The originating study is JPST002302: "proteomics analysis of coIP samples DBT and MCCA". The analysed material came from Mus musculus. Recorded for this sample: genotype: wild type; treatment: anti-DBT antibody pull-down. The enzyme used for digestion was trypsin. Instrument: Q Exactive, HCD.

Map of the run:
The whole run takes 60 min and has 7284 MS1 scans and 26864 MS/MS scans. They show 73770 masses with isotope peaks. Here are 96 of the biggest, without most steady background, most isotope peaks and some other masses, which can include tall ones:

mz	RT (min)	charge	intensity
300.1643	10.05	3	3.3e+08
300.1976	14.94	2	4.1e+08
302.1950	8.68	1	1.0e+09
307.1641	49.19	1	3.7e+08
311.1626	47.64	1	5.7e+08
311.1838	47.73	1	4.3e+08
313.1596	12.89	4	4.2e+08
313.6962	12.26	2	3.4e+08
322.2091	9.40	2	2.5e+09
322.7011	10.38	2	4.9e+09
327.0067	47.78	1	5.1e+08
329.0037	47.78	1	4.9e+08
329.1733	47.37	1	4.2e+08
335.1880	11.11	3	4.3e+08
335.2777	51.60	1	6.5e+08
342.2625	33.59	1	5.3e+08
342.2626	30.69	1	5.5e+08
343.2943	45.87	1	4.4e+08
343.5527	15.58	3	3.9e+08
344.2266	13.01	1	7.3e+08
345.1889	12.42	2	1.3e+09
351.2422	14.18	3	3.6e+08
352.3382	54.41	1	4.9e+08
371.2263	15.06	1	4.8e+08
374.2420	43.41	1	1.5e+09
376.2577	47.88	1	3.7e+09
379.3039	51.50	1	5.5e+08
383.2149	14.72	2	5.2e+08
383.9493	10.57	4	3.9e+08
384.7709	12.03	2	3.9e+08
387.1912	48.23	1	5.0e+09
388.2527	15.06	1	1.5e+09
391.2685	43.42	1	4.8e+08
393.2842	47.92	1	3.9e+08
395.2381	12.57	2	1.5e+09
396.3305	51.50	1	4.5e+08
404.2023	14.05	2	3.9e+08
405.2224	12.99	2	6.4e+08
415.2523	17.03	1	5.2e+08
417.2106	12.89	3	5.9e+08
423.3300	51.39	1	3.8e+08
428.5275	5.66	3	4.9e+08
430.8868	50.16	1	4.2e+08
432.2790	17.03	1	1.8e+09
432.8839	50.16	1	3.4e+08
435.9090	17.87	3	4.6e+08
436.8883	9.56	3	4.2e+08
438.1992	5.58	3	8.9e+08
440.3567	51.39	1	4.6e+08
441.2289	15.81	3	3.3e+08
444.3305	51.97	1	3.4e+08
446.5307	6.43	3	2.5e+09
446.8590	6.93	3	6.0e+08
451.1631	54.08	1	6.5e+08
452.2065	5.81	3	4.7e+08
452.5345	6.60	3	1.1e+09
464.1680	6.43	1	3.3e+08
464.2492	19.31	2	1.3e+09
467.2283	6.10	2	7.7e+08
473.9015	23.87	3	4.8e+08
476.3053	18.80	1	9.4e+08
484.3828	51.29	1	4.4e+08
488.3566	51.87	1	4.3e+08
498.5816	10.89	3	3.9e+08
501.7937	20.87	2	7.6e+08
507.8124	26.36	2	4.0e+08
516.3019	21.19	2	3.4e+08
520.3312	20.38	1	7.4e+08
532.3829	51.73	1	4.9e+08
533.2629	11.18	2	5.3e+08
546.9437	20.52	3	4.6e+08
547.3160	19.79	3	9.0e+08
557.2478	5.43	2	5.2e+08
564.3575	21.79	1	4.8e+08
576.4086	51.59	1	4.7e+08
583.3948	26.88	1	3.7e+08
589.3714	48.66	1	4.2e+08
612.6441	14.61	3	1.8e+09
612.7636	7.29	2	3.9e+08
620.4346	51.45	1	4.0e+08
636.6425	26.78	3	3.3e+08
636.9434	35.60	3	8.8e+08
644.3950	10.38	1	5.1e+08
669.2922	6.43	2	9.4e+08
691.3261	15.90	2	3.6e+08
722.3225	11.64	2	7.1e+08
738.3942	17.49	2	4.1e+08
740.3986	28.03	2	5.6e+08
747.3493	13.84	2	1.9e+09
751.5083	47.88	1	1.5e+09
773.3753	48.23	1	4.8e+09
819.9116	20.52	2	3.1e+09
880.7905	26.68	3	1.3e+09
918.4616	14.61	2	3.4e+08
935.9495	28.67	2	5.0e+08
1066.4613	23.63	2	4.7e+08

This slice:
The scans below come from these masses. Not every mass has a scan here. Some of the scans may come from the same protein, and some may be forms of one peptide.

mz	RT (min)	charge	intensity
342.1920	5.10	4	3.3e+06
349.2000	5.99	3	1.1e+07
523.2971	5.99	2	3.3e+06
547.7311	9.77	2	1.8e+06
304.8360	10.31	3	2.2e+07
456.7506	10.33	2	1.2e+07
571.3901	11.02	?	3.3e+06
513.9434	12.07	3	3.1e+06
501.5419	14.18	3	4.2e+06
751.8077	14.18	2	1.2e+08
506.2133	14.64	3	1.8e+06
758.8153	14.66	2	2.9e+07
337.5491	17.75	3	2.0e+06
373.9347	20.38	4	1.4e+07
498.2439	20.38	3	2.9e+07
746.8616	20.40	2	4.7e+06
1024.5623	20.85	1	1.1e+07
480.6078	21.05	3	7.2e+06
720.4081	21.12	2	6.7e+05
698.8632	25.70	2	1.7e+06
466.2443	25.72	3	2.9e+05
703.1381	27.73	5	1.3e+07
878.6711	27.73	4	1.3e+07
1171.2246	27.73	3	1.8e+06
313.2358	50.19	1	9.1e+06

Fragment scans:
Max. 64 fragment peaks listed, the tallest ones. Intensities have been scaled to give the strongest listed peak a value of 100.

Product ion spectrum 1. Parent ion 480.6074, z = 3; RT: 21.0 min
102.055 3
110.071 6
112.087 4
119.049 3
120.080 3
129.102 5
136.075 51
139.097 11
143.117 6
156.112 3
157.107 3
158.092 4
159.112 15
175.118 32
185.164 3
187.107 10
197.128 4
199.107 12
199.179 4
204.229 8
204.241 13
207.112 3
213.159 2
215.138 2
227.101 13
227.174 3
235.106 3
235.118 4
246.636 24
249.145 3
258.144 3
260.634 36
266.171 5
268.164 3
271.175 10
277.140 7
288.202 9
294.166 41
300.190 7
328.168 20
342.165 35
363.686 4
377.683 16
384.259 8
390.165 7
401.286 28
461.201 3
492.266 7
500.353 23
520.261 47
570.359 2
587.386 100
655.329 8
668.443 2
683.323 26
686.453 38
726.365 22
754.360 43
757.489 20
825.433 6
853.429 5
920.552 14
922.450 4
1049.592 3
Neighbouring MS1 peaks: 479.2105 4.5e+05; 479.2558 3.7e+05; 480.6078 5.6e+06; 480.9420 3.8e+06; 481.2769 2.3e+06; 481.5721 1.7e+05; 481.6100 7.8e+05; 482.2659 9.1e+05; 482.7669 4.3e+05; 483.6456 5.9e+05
Explained peaks: 102.055 = immonium E, 110.071 = immonium H, 112.087 = immonium R-NH3, 136.075 = immonium Y, 157.107 = y1-H2O, 158.092 = y1-NH3, 175.118 = y1, 185.164 = int. VL-CO, 187.107 = b3-H2O 2+, 199.107 = int. PE-CO, 199.179 = int. LL-CO, 207.112 = int. YA-CO, 213.159 = int. VL, 227.101 = int. PE, 227.174 = int. LL, 235.106 = int. YA, 235.118 = int. HP, 258.144 = int. AVS, 260.634 = b4 2+, 266.171 = a2, 271.175 = y2-NH3, 277.140 = b2-NH3, 288.202 = y2, 294.166 = b2, 300.190 = int. SVL, 342.165 = b5 2+, 377.683 = b6 2+, 384.259 = y3-NH3, 390.165 = int. PEY, 401.286 = y3, 461.201 = int. PEYA, 492.266 = a4, 500.353 = y4, 520.261 = b4, 570.359 = y5-NH3, 587.386 = y5, 655.329 = a5, 668.443 = y6-H2O, 683.323 = b5, 686.453 = y6, 726.365 = a6, 754.360 = b6, 757.489 = y7, 825.433 = a7, 853.429 = b7, 920.552 = y8, 922.450 = b8-H2O, 1049.592 = y9
Peptide: RHPEYAVSVLLR
Probability correct: 0.99

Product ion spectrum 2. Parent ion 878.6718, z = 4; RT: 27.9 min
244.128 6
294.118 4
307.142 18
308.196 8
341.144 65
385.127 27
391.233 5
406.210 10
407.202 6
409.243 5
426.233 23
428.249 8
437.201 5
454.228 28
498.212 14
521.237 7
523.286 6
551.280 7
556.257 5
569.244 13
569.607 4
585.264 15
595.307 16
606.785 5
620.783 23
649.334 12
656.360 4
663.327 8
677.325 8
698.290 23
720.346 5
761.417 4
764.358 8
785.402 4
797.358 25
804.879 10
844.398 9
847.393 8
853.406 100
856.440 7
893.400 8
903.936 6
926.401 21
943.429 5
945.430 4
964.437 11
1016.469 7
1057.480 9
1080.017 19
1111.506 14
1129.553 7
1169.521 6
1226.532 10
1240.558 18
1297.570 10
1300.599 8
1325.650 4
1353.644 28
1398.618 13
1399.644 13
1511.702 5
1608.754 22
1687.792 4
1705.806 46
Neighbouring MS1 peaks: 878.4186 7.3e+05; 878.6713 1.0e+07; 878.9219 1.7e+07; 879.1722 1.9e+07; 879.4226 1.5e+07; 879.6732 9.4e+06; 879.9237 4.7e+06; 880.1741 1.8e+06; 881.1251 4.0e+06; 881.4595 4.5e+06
Explained peaks: 244.128 = int. KD, 307.142 = y2, 308.196 = int. LPP, 341.144 = int. PEN, 385.127 = b3, 406.210 = y3, 409.243 = int. PPLT, 428.249 = int. KDAI, 454.228 = int. IPEN, 498.212 = b4, 521.237 = y4, 551.280 = int. PENLP, 556.257 = y9 2+, 569.244 = b5, 585.264 = b10 2+, 595.307 = int. PPLTAD, 620.783 = b11 2+, 649.334 = y5, 677.325 = b12 2+, 698.290 = b6, 720.346 = y19 3+, 764.358 = y6, 797.358 = b7, 804.879 = y14 2+, 844.398 = y15-H2O 2+, 847.393 = b15 2+, 853.406 = y15 2+, 893.400 = y7, 903.936 = b16 2+, 926.401 = b8, 964.437 = y8, 1080.017 = y19 2+, 1111.506 = y9, 1169.521 = b10, 1226.532 = y10, 1240.558 = b11, 1297.570 = y11, 1325.650 = a12, 1353.644 = b12, 1398.618 = y12, 1511.702 = y13, 1608.754 = y14, 1687.792 = y15-H2O, 1705.806 = y15
Peptide: SHC[+57.0215]IAEVEKDAIPENLPPLTADFAEDKDVC[+57.0215]K
Probability correct: 0.99

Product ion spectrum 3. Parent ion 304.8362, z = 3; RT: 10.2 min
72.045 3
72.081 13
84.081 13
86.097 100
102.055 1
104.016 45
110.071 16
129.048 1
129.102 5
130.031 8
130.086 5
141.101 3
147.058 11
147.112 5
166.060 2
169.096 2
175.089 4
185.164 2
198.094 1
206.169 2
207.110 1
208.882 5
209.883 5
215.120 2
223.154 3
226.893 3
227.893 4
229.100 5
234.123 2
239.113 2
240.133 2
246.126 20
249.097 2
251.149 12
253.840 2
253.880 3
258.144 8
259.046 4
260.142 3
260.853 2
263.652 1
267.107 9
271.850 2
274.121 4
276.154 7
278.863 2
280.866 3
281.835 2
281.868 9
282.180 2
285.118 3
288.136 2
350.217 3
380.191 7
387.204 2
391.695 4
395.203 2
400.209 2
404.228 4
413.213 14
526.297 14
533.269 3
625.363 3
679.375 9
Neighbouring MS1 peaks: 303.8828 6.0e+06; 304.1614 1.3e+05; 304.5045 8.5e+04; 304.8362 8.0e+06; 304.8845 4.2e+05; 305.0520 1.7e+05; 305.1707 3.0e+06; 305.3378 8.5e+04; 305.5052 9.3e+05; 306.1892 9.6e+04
Explained peaks: 72.081 = immonium V, 84.081 = immonium K-NH3, 86.097 = immonium L/I, 102.055 = immonium E, 110.071 = immonium H, 129.102 = y1-H2O, 130.086 = y1-NH3, 147.112 = y1, 207.110 = y3 2+, 223.154 = int. LH-CO, 239.113 = int. HE-CO, 246.126 = int. C[+71.0371]V-CO, 249.097 = int. HE-H2O, 251.149 = int. LH, 258.144 = y2-H2O, 260.142 = a2, 263.652 = y4 2+, 267.107 = int. HE, 274.121 = int. C[+71.0371]V, 276.154 = y2, 288.136 = b2, 350.217 = int. VLH, 380.191 = int. LHE, 387.204 = b3, 391.695 = y6-NH3 2+, 395.203 = y3-H2O, 400.209 = y6 2+, 413.213 = y3, 526.297 = y4, 625.363 = y5
Peptide: LC[+71.0371]VLHEK
Probability correct: 0.90

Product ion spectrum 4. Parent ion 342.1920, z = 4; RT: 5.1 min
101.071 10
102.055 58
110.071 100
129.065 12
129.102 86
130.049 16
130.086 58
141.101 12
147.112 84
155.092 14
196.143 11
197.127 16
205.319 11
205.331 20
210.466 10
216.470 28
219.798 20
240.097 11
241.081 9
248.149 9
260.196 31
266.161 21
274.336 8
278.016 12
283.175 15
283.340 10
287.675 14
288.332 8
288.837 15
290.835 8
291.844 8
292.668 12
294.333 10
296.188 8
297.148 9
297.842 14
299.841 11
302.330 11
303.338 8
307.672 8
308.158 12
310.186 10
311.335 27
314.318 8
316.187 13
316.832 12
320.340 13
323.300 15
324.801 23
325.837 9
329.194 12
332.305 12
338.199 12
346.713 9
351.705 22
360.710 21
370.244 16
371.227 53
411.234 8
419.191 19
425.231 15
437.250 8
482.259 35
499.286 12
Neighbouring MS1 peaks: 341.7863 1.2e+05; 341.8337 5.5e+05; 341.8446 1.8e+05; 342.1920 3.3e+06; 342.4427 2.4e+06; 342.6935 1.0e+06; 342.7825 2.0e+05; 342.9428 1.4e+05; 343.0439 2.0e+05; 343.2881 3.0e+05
Explained peaks: 101.071 = immonium Q, 102.055 = immonium E, 110.071 = immonium H, 129.102 = y1-H2O, 130.086 = y1-NH3, 147.112 = y1, 248.149 = b2-H2O, 260.196 = y2, 266.161 = b2, 310.186 = b5 2+, 351.705 = b6-H2O 2+, 360.710 = b6 2+, 370.244 = y3-H2O, 371.227 = y3-NH3, 425.231 = b7 2+, 499.286 = y4-H2O
Peptide: HKPK[+57.0215]ATEEQLK
Probability correct: 0.65

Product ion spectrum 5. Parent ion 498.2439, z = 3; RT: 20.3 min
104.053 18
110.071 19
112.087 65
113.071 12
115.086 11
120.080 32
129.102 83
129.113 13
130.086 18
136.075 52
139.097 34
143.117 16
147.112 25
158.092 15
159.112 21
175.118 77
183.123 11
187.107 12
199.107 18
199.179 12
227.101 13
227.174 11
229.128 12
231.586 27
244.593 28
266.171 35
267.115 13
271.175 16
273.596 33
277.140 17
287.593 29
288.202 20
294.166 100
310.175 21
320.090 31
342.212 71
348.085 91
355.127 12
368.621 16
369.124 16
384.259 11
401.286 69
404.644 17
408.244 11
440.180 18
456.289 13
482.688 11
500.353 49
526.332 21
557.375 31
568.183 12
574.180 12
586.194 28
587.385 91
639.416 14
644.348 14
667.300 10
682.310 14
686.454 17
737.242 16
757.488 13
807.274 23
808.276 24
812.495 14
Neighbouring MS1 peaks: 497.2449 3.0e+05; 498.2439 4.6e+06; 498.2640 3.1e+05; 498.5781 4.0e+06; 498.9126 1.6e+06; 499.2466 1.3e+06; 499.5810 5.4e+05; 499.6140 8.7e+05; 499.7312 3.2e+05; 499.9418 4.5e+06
Compared with scan 1, this peptide measures about 52.91 Da heavier. Recurring here: that scan's b2, y1, y2, y3, y4, y5, y6 and y7. Shifted by that mass, divided by the ion's charge: that scan's b5 2+ to 368.621, b6 to 807.274.
Explained peaks: 110.071 = immonium H, 112.087 = immonium R-NH3, 129.113 = a1, 136.075 = immonium Y, 158.092 = y1-NH3, 175.118 = y1, 187.107 = b3-H2O 2+, 266.171 = a2, 271.175 = y2-NH3, 277.140 = b2-NH3, 288.202 = y2, 294.166 = b2, 368.621 = b5 2+, 384.259 = y3-NH3, 401.286 = y3, 500.353 = y4, 587.385 = y5, 686.454 = y6, 757.488 = y7, 807.274 = b6
Peptide: RHPEYAVSVLLR with an iron(III) ion in place of three protons (+52.911 Da); the site is not settled
Probability correct: 0.90

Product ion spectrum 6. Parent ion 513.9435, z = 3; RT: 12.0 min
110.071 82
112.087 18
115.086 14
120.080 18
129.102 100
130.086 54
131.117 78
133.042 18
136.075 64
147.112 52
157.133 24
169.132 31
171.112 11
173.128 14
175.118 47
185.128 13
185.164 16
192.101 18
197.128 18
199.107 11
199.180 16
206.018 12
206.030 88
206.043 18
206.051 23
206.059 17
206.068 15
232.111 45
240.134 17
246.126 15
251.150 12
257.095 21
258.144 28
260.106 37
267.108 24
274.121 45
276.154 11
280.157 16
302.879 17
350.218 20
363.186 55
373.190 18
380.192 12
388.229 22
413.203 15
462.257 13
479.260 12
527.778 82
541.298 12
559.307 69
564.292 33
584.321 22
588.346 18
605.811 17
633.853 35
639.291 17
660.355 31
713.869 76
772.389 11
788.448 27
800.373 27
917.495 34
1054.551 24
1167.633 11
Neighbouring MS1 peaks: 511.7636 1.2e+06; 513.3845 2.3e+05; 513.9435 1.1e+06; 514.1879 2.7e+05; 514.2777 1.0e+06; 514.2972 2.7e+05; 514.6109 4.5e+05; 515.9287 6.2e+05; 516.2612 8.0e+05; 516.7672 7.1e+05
Compared with scan 3, this peptide measures about 627.32 Da heavier. Shared peaks include scan 3's y1 and y2. Moved by the same mass, divided by the ion's charge: that scan's y6 2+ to 713.869 (y12 2+ here).
Explained peaks: 110.071 = immonium H, 129.102 = y1-H2O, 130.086 = y1-NH3, 133.042 = immonium C(cam), 147.112 = y1, 169.132 = int. PV-CO, 171.112 = int. TP-CO, 197.128 = int. PV, 199.107 = int. TP, 232.111 = int. C[+57.0215]V-CO, 246.126 = a2, 251.150 = int. LH, 258.144 = y2-H2O, 260.106 = int. C[+57.0215]V, 267.108 = int. HE, 274.121 = b2, 276.154 = y2, 280.157 = y5 2+, 350.218 = int. VLH, 363.186 = y3, 373.190 = b3, 380.192 = int. LHE, 413.203 = int. PVSE, 462.257 = y4, 479.260 = int. VLHE, 527.778 = y9 2+, 541.298 = y5-H2O, 559.307 = y5, 584.321 = y10 2+, 633.853 = y11 2+, 660.355 = y6, 713.869 = y12 2+, 788.448 = y7, 917.495 = y8, 1054.551 = y9, 1167.633 = y10
Peptide: LC[+57.0215]VLHEKTPVSEK
Probability correct: 0.99

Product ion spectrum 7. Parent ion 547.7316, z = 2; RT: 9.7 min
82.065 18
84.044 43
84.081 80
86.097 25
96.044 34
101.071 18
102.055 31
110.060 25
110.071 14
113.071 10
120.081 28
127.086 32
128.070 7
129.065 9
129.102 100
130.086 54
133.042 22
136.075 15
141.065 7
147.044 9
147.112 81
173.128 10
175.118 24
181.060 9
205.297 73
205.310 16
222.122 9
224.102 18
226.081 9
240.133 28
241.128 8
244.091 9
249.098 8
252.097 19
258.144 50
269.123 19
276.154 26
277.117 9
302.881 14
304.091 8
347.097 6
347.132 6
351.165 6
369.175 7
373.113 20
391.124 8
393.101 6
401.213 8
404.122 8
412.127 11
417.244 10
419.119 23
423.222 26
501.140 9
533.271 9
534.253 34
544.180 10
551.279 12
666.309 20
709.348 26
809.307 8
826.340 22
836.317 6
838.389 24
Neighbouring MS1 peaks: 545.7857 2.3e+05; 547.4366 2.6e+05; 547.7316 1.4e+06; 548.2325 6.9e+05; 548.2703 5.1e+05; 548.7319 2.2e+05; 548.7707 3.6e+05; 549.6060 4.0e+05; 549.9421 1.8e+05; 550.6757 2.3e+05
Explained peaks: 84.044 = immonium E-H2O, 84.081 = immonium K-NH3, 101.071 = immonium Q, 102.055 = immonium E, 120.081 = immonium F, 127.086 = a1, 129.102 = y1-H2O, 130.086 = y1-NH3, 133.042 = immonium C(cam), 147.112 = y1, 241.128 = a2, 252.097 = b2-NH3, 258.144 = y2-H2O, 269.123 = b2, 276.154 = y2, 404.122 = int. C[+57.0215]DQ, 412.127 = b3-NH3, 423.222 = y3, 533.271 = y4-H2O, 534.253 = y4-NH3, 544.180 = b4, 551.279 = y4, 666.309 = y5, 809.307 = y6-NH3, 826.340 = y6
Peptide: [+26.0157]-QNC[+57.0215]DQFEK
Probability correct: 0.85

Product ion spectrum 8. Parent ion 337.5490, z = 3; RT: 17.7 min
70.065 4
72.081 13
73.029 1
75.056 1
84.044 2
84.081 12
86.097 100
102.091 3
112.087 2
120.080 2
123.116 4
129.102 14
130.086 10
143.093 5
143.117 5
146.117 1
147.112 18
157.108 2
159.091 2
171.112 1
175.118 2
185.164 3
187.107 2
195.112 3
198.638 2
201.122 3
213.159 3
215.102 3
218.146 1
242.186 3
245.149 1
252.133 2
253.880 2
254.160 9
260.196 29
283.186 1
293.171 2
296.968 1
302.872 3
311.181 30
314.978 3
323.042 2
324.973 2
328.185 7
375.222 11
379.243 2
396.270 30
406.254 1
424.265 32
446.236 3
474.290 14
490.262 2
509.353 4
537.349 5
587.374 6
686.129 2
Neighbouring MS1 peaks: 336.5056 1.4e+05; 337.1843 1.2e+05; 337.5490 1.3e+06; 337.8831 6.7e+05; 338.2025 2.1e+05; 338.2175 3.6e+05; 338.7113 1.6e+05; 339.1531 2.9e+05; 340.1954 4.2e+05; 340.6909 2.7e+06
Explained peaks: 70.065 = immonium P, 72.081 = immonium V, 84.081 = immonium K-NH3, 86.097 = immonium L/I, 112.087 = immonium R-NH3, 129.102 = y1-H2O, 130.086 = y1-NH3, 143.117 = int. GI-CO, 147.112 = y1, 171.112 = int. GI, 185.164 = int. IV-CO, 187.107 = int. VD-CO, 213.159 = int. IV, 215.102 = int. VD, 242.186 = y2-H2O, 254.160 = b2, 260.196 = y2, 283.186 = a3, 293.171 = b3-H2O, 311.181 = b3, 328.185 = int. IVD, 375.222 = y3, 379.243 = y7 2+, 396.270 = a4, 406.254 = b4-H2O, 424.265 = b4, 474.290 = y4, 509.353 = a5, 537.349 = b5, 587.374 = y5
Peptide: RPGIIVDLK
Probability correct: 0.99

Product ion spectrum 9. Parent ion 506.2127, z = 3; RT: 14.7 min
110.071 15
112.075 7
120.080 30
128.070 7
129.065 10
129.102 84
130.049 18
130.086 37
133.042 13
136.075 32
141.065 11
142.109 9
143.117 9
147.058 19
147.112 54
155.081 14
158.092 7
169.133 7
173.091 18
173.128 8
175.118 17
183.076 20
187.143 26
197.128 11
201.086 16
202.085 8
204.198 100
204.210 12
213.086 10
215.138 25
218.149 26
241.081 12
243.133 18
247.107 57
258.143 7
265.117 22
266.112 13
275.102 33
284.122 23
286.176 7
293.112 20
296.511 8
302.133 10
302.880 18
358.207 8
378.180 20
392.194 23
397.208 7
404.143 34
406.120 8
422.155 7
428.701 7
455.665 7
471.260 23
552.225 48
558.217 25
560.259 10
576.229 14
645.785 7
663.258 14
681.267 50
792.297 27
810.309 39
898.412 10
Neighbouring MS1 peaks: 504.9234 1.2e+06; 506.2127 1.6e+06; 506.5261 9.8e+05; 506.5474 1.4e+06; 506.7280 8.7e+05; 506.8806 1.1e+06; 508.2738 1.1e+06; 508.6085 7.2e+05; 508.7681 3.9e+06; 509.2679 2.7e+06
Explained peaks: 129.102 = y1-H2O, 130.086 = y1-NH3, 133.042 = immonium C(cam), 136.075 = immonium Y, 147.112 = y1, 218.149 = y2, 265.117 = a2, 275.102 = b2-H2O, 284.122 = int. EAT-H2O, 286.176 = int. ATL, 293.112 = b2, 302.133 = int. EAT, 392.194 = y3, 404.143 = b3-H2O, 406.120 = int. C[+57.0215]C[+71.0371]A, 422.155 = b3, 552.225 = y4, 576.229 = b5-H2O, 663.258 = y5-H2O, 681.267 = y5, 792.297 = y6-H2O, 810.309 = y6
Peptide: EYEATLEEC[+57.0215]C[+71.0371]AK
Probability correct: 0.90

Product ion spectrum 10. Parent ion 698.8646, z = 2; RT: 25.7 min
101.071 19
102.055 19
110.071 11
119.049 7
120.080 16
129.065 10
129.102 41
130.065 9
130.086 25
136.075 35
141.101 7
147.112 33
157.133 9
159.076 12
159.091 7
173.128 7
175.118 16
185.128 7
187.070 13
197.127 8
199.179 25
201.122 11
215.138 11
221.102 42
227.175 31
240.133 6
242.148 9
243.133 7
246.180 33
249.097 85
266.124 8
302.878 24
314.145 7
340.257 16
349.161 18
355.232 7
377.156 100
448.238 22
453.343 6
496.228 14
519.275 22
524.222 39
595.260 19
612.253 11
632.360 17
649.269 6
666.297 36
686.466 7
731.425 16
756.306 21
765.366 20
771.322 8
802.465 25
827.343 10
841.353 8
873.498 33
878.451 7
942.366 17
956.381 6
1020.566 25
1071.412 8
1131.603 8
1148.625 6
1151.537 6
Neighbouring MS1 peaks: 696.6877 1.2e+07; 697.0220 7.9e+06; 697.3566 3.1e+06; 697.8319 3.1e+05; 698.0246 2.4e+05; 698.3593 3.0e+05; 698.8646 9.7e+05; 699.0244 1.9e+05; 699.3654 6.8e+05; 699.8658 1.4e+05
Explained peaks: 101.071 = immonium Q, 110.071 = immonium H, 120.080 = immonium F, 129.102 = y1-H2O, 130.086 = y1-NH3, 147.112 = y1, 157.133 = int. LA-CO, 159.076 = int. AS, 185.128 = int. LA, 221.102 = a2, 242.148 = int. AAV, 246.180 = y2, 249.097 = b2, 266.124 = int. HQ, 349.161 = a3, 355.232 = int. AAVL, 377.156 = b3, 448.238 = y4, 496.228 = a4, 519.275 = y5, 524.222 = b4, 595.260 = b5, 632.360 = y6, 649.269 = b6-NH3, 666.297 = b6, 731.425 = y7, 765.366 = b7, 802.465 = y8, 873.498 = y9, 878.451 = b8, 1020.566 = y10, 1131.603 = y11-NH3, 1148.625 = y11, 1151.537 = b11
Peptide: [-17.0265]-QHQFAAVLASDVK
Probability correct: 0.99

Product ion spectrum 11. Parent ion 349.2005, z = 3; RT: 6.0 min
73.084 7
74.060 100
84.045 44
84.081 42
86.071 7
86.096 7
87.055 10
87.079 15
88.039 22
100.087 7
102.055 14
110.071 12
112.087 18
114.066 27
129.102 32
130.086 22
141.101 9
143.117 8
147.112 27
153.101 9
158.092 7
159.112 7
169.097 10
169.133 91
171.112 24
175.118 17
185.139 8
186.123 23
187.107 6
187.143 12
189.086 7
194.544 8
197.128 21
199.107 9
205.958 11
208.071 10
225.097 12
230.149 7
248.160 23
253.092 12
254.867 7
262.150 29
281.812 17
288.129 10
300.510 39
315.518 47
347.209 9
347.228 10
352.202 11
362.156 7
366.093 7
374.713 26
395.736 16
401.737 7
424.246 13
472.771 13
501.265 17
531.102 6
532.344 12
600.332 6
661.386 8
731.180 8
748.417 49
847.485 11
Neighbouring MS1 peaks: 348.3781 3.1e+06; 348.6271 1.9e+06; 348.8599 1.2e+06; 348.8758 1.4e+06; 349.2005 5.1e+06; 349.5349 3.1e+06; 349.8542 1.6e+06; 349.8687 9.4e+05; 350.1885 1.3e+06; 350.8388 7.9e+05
Explained peaks: 74.060 = y1 2+, 84.045 = immonium E-H2O, 84.081 = immonium K-NH3, 102.055 = immonium E, 129.102 = y1-H2O, 130.086 = y1-NH3, 147.112 = y1, 171.112 = a2, 199.107 = b2, 230.149 = y2-H2O, 248.160 = y2, 315.518 = y8 3+, 347.228 = y3, 374.713 = y6 2+, 424.246 = y7 2+, 472.771 = y8 2+, 501.265 = int. VSEK[+57.0215], 532.344 = y4, 661.386 = y5, 748.417 = y6, 847.485 = y7
Peptide: TPVSEK[+57.0215]VTK
Probability correct: 0.90

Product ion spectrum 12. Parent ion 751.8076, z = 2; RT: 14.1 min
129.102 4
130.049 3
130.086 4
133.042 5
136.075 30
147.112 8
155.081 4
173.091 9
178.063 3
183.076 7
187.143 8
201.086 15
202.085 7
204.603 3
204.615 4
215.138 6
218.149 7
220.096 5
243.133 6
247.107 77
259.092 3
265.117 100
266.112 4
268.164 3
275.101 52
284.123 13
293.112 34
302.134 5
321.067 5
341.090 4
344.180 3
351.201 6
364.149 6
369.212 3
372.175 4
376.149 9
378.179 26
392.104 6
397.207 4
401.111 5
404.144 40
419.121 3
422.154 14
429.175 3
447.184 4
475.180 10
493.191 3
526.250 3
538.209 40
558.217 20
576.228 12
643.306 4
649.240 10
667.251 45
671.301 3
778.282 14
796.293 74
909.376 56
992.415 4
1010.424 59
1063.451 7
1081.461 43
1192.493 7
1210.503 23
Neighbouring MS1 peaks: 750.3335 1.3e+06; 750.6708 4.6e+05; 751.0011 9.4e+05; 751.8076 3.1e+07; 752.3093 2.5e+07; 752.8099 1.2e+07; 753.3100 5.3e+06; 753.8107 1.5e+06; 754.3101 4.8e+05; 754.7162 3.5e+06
Compared with scan 9, the neutral mass is about 14.02 Da lighter. Shared peaks include that scan's b2, b3, y1 and y2. Moved by the same mass: that scan's y3 to 378.179, y4 to 538.209, y5 to 667.251, y6 to 796.293.
Explained peaks: 129.102 = y1-H2O, 130.086 = y1-NH3, 133.042 = immonium C(cam), 136.075 = immonium Y, 147.112 = y1, 155.081 = int. AT-H2O, 173.091 = int. AT, 183.076 = int. EA-H2O, 187.143 = int. TL-CO, 201.086 = int. EA, 215.138 = int. TL, 218.149 = y2, 243.133 = int. LE, 259.092 = int. EE, 265.117 = a2, 275.101 = b2-H2O, 284.123 = int. EAT-H2O, 293.112 = b2, 302.134 = int. EAT, 321.067 = int. C[+57.0215]C[+57.0215], 344.180 = int. TLE, 364.149 = int. YEA, 372.175 = int. LEE, 378.179 = y3, 392.104 = int. C[+57.0215]C[+57.0215]A, 401.111 = int. EEC[+57.0215]-H2O, 404.144 = b3-H2O, 419.121 = int. EEC[+57.0215], 422.154 = b3, 475.180 = b4-H2O, 493.191 = b4, 538.209 = y4, 576.228 = b5-H2O, 649.240 = y5-H2O, 667.251 = y5, 778.282 = y6-H2O, 796.293 = y6, 909.376 = y7, 992.415 = y8-H2O, 1010.424 = y8, 1063.451 = y9-H2O, 1081.461 = y9, 1192.493 = y10-H2O, 1210.503 = y10
Peptide: EYEATLEEC[+57.0215]C[+57.0215]AK
Probability correct: 0.99

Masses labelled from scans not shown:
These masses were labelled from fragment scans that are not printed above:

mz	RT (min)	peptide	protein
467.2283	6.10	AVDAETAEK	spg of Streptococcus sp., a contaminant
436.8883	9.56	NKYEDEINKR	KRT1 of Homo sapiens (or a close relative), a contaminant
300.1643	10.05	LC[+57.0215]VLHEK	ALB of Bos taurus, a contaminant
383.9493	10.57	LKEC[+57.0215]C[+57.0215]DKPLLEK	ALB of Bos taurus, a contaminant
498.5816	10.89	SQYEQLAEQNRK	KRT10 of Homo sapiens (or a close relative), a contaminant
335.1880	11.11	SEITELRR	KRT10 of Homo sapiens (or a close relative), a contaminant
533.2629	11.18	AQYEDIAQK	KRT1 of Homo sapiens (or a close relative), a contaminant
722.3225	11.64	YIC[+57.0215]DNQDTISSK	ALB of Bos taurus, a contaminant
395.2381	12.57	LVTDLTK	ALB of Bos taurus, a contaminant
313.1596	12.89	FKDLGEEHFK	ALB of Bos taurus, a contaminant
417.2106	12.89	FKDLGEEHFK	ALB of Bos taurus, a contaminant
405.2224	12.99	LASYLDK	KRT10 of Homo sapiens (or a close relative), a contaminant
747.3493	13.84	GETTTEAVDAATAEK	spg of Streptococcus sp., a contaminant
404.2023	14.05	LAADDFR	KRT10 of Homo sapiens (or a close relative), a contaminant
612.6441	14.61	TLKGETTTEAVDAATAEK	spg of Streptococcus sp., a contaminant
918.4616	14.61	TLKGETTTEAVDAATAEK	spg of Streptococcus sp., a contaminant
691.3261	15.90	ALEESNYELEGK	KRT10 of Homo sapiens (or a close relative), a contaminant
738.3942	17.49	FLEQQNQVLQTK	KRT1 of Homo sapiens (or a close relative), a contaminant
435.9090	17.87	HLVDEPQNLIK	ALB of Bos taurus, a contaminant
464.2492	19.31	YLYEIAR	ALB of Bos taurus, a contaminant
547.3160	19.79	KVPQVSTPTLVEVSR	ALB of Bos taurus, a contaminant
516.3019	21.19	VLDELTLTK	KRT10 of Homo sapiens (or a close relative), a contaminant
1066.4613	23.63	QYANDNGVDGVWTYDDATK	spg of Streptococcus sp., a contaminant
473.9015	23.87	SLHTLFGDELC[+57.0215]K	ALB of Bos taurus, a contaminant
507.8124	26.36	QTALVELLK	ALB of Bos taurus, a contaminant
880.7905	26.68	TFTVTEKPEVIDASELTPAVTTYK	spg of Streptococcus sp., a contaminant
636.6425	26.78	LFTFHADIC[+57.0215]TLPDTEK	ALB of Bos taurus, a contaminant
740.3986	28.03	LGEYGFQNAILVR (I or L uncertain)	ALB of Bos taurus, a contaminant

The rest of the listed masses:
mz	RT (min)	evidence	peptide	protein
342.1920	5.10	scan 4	HKPK[+57.0215]ATEEQLK (uncertain)	ALB of Bos taurus, a contaminant, if the peptide is right
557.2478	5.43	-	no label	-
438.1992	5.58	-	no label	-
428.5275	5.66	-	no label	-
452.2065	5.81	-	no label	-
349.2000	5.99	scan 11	TPVSEK[+57.0215]VTK	ALB of Bos taurus, a contaminant
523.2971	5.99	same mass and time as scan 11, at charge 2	TPVSEK[+57.0215]VTK	ALB of Bos taurus, a contaminant
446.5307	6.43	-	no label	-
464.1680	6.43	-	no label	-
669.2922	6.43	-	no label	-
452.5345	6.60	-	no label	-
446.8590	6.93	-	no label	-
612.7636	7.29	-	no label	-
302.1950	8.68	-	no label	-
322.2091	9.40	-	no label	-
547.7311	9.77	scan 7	[+26.0157]-QNC[+57.0215]DQFEK	ALB of Bos taurus, a contaminant
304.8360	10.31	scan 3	LC[+71.0371]VLHEK	ALB of Bos taurus, a contaminant
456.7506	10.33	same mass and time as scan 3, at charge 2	LC[+71.0371]VLHEK	ALB of Bos taurus, a contaminant
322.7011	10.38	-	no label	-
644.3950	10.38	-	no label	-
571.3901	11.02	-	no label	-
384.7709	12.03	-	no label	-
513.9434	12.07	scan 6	LC[+57.0215]VLHEKTPVSEK	ALB of Bos taurus, a contaminant
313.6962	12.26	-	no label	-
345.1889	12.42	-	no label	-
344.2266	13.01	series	likely an ethoxylated polymer, one of a series 44.026 Da apart in neutral mass	-
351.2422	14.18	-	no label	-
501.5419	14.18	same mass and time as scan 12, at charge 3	EYEATLEEC[+57.0215]C[+57.0215]AK	ALB of Bos taurus, a contaminant
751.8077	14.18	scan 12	EYEATLEEC[+57.0215]C[+57.0215]AK	ALB of Bos taurus, a contaminant
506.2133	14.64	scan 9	EYEATLEEC[+57.0215]C[+71.0371]AK	ALB of Bos taurus, a contaminant
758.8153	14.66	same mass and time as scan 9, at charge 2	EYEATLEEC[+57.0215]C[+71.0371]AK	ALB of Bos taurus, a contaminant
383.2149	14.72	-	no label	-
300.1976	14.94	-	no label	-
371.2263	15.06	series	likely an ethoxylated polymer, one of a series 44.026 Da apart in neutral mass	-
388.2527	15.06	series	likely an ethoxylated polymer, one of a series 44.026 Da apart in neutral mass	-
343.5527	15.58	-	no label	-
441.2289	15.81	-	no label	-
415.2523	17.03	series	likely an ethoxylated polymer, one of a series 44.026 Da apart in neutral mass	-
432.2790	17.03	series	likely an ethoxylated polymer, one of a series 44.026 Da apart in neutral mass	-
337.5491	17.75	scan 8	RPGIIVDLK	Nebl
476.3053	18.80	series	likely an ethoxylated polymer, one of a series 44.026 Da apart in neutral mass	-
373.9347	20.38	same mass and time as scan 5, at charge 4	RHPEYAVSVLLR and an iron(III) ion in place of three protons (+52.911 Da), position not fixed by the fragments	ALB of Bos taurus, a contaminant
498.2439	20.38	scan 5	RHPEYAVSVLLR and an iron(III) ion in place of three protons (+52.911 Da), position not fixed by the fragments	ALB of Bos taurus, a contaminant
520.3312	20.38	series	likely an ethoxylated polymer, one of a series 44.026 Da apart in neutral mass	-
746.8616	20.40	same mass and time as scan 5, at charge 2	RHPEYAVSVLLR + an iron(III) ion in place of three protons (+52.911 Da) (site open)	ALB of Bos taurus, a contaminant
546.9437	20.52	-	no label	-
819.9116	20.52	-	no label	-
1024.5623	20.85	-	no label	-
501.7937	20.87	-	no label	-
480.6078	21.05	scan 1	RHPEYAVSVLLR	ALB of Bos taurus, a contaminant
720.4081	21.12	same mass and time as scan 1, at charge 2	RHPEYAVSVLLR	ALB of Bos taurus, a contaminant
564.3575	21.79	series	likely an ethoxylated polymer, one of a series 44.026 Da apart in neutral mass	-
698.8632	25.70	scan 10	[-17.0265]-QHQFAAVLASDVK	Nebl
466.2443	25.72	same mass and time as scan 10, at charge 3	[-17.0265]-QHQFAAVLASDVK	Nebl
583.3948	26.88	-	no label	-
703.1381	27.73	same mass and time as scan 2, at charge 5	SHC[+57.0215]IAEVEKDAIPENLPPLTADFAEDKDVC[+57.0215]K	ALB of Bos taurus, a contaminant
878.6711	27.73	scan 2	SHC[+57.0215]IAEVEKDAIPENLPPLTADFAEDKDVC[+57.0215]K	ALB of Bos taurus, a contaminant
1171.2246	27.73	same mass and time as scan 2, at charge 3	SHC[+57.0215]IAEVEKDAIPENLPPLTADFAEDKDVC[+57.0215]K	ALB of Bos taurus, a contaminant
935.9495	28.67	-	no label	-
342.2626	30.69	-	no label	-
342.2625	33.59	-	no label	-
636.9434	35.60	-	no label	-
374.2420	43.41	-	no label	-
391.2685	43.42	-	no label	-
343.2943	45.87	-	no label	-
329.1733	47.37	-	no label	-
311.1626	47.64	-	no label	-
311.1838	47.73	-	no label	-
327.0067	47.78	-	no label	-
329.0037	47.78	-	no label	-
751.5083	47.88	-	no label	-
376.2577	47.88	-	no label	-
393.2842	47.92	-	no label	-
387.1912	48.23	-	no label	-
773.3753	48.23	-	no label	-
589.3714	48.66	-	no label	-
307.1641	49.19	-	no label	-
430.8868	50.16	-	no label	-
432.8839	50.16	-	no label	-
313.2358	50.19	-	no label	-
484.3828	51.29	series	likely an ethoxylated polymer, one of a series 44.026 Da apart in neutral mass	-
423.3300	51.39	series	likely an ethoxylated polymer, one of a series 44.026 Da apart in neutral mass	-
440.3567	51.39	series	likely an ethoxylated polymer, one of a series 44.026 Da apart in neutral mass	-
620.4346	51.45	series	likely an ethoxylated polymer, one of a series 44.026 Da apart in neutral mass	-
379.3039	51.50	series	likely an ethoxylated polymer, one of a series 44.026 Da apart in neutral mass	-
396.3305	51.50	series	likely an ethoxylated polymer, one of a series 44.026 Da apart in neutral mass	-
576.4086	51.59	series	likely an ethoxylated polymer, one of a series 44.026 Da apart in neutral mass	-
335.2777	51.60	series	likely an ethoxylated polymer, one of a series 44.026 Da apart in neutral mass	-
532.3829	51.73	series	likely an ethoxylated polymer, one of a series 44.026 Da apart in neutral mass	-
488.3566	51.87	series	likely an ethoxylated polymer, one of a series 44.026 Da apart in neutral mass	-
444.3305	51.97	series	likely an ethoxylated polymer, one of a series 44.026 Da apart in neutral mass	-
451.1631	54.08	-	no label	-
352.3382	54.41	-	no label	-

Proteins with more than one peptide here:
- Scans 1, 2, 3, 5, 6, 7, 9, 11 and 12: 7 peptides of Albumin (ALB, P02769, Bos taurus), a common contaminant. These scans cover residues 310-340, 360-371, 375-386, 413-420 and 483-498 of its 607 residues. Scan 4 may belong here too.
- Scans 8 and 10: 2 peptides of Nebulette (Nebl, B7ZCI2). These scans cover residues 256-268 and 834-842 of its 1014 residues.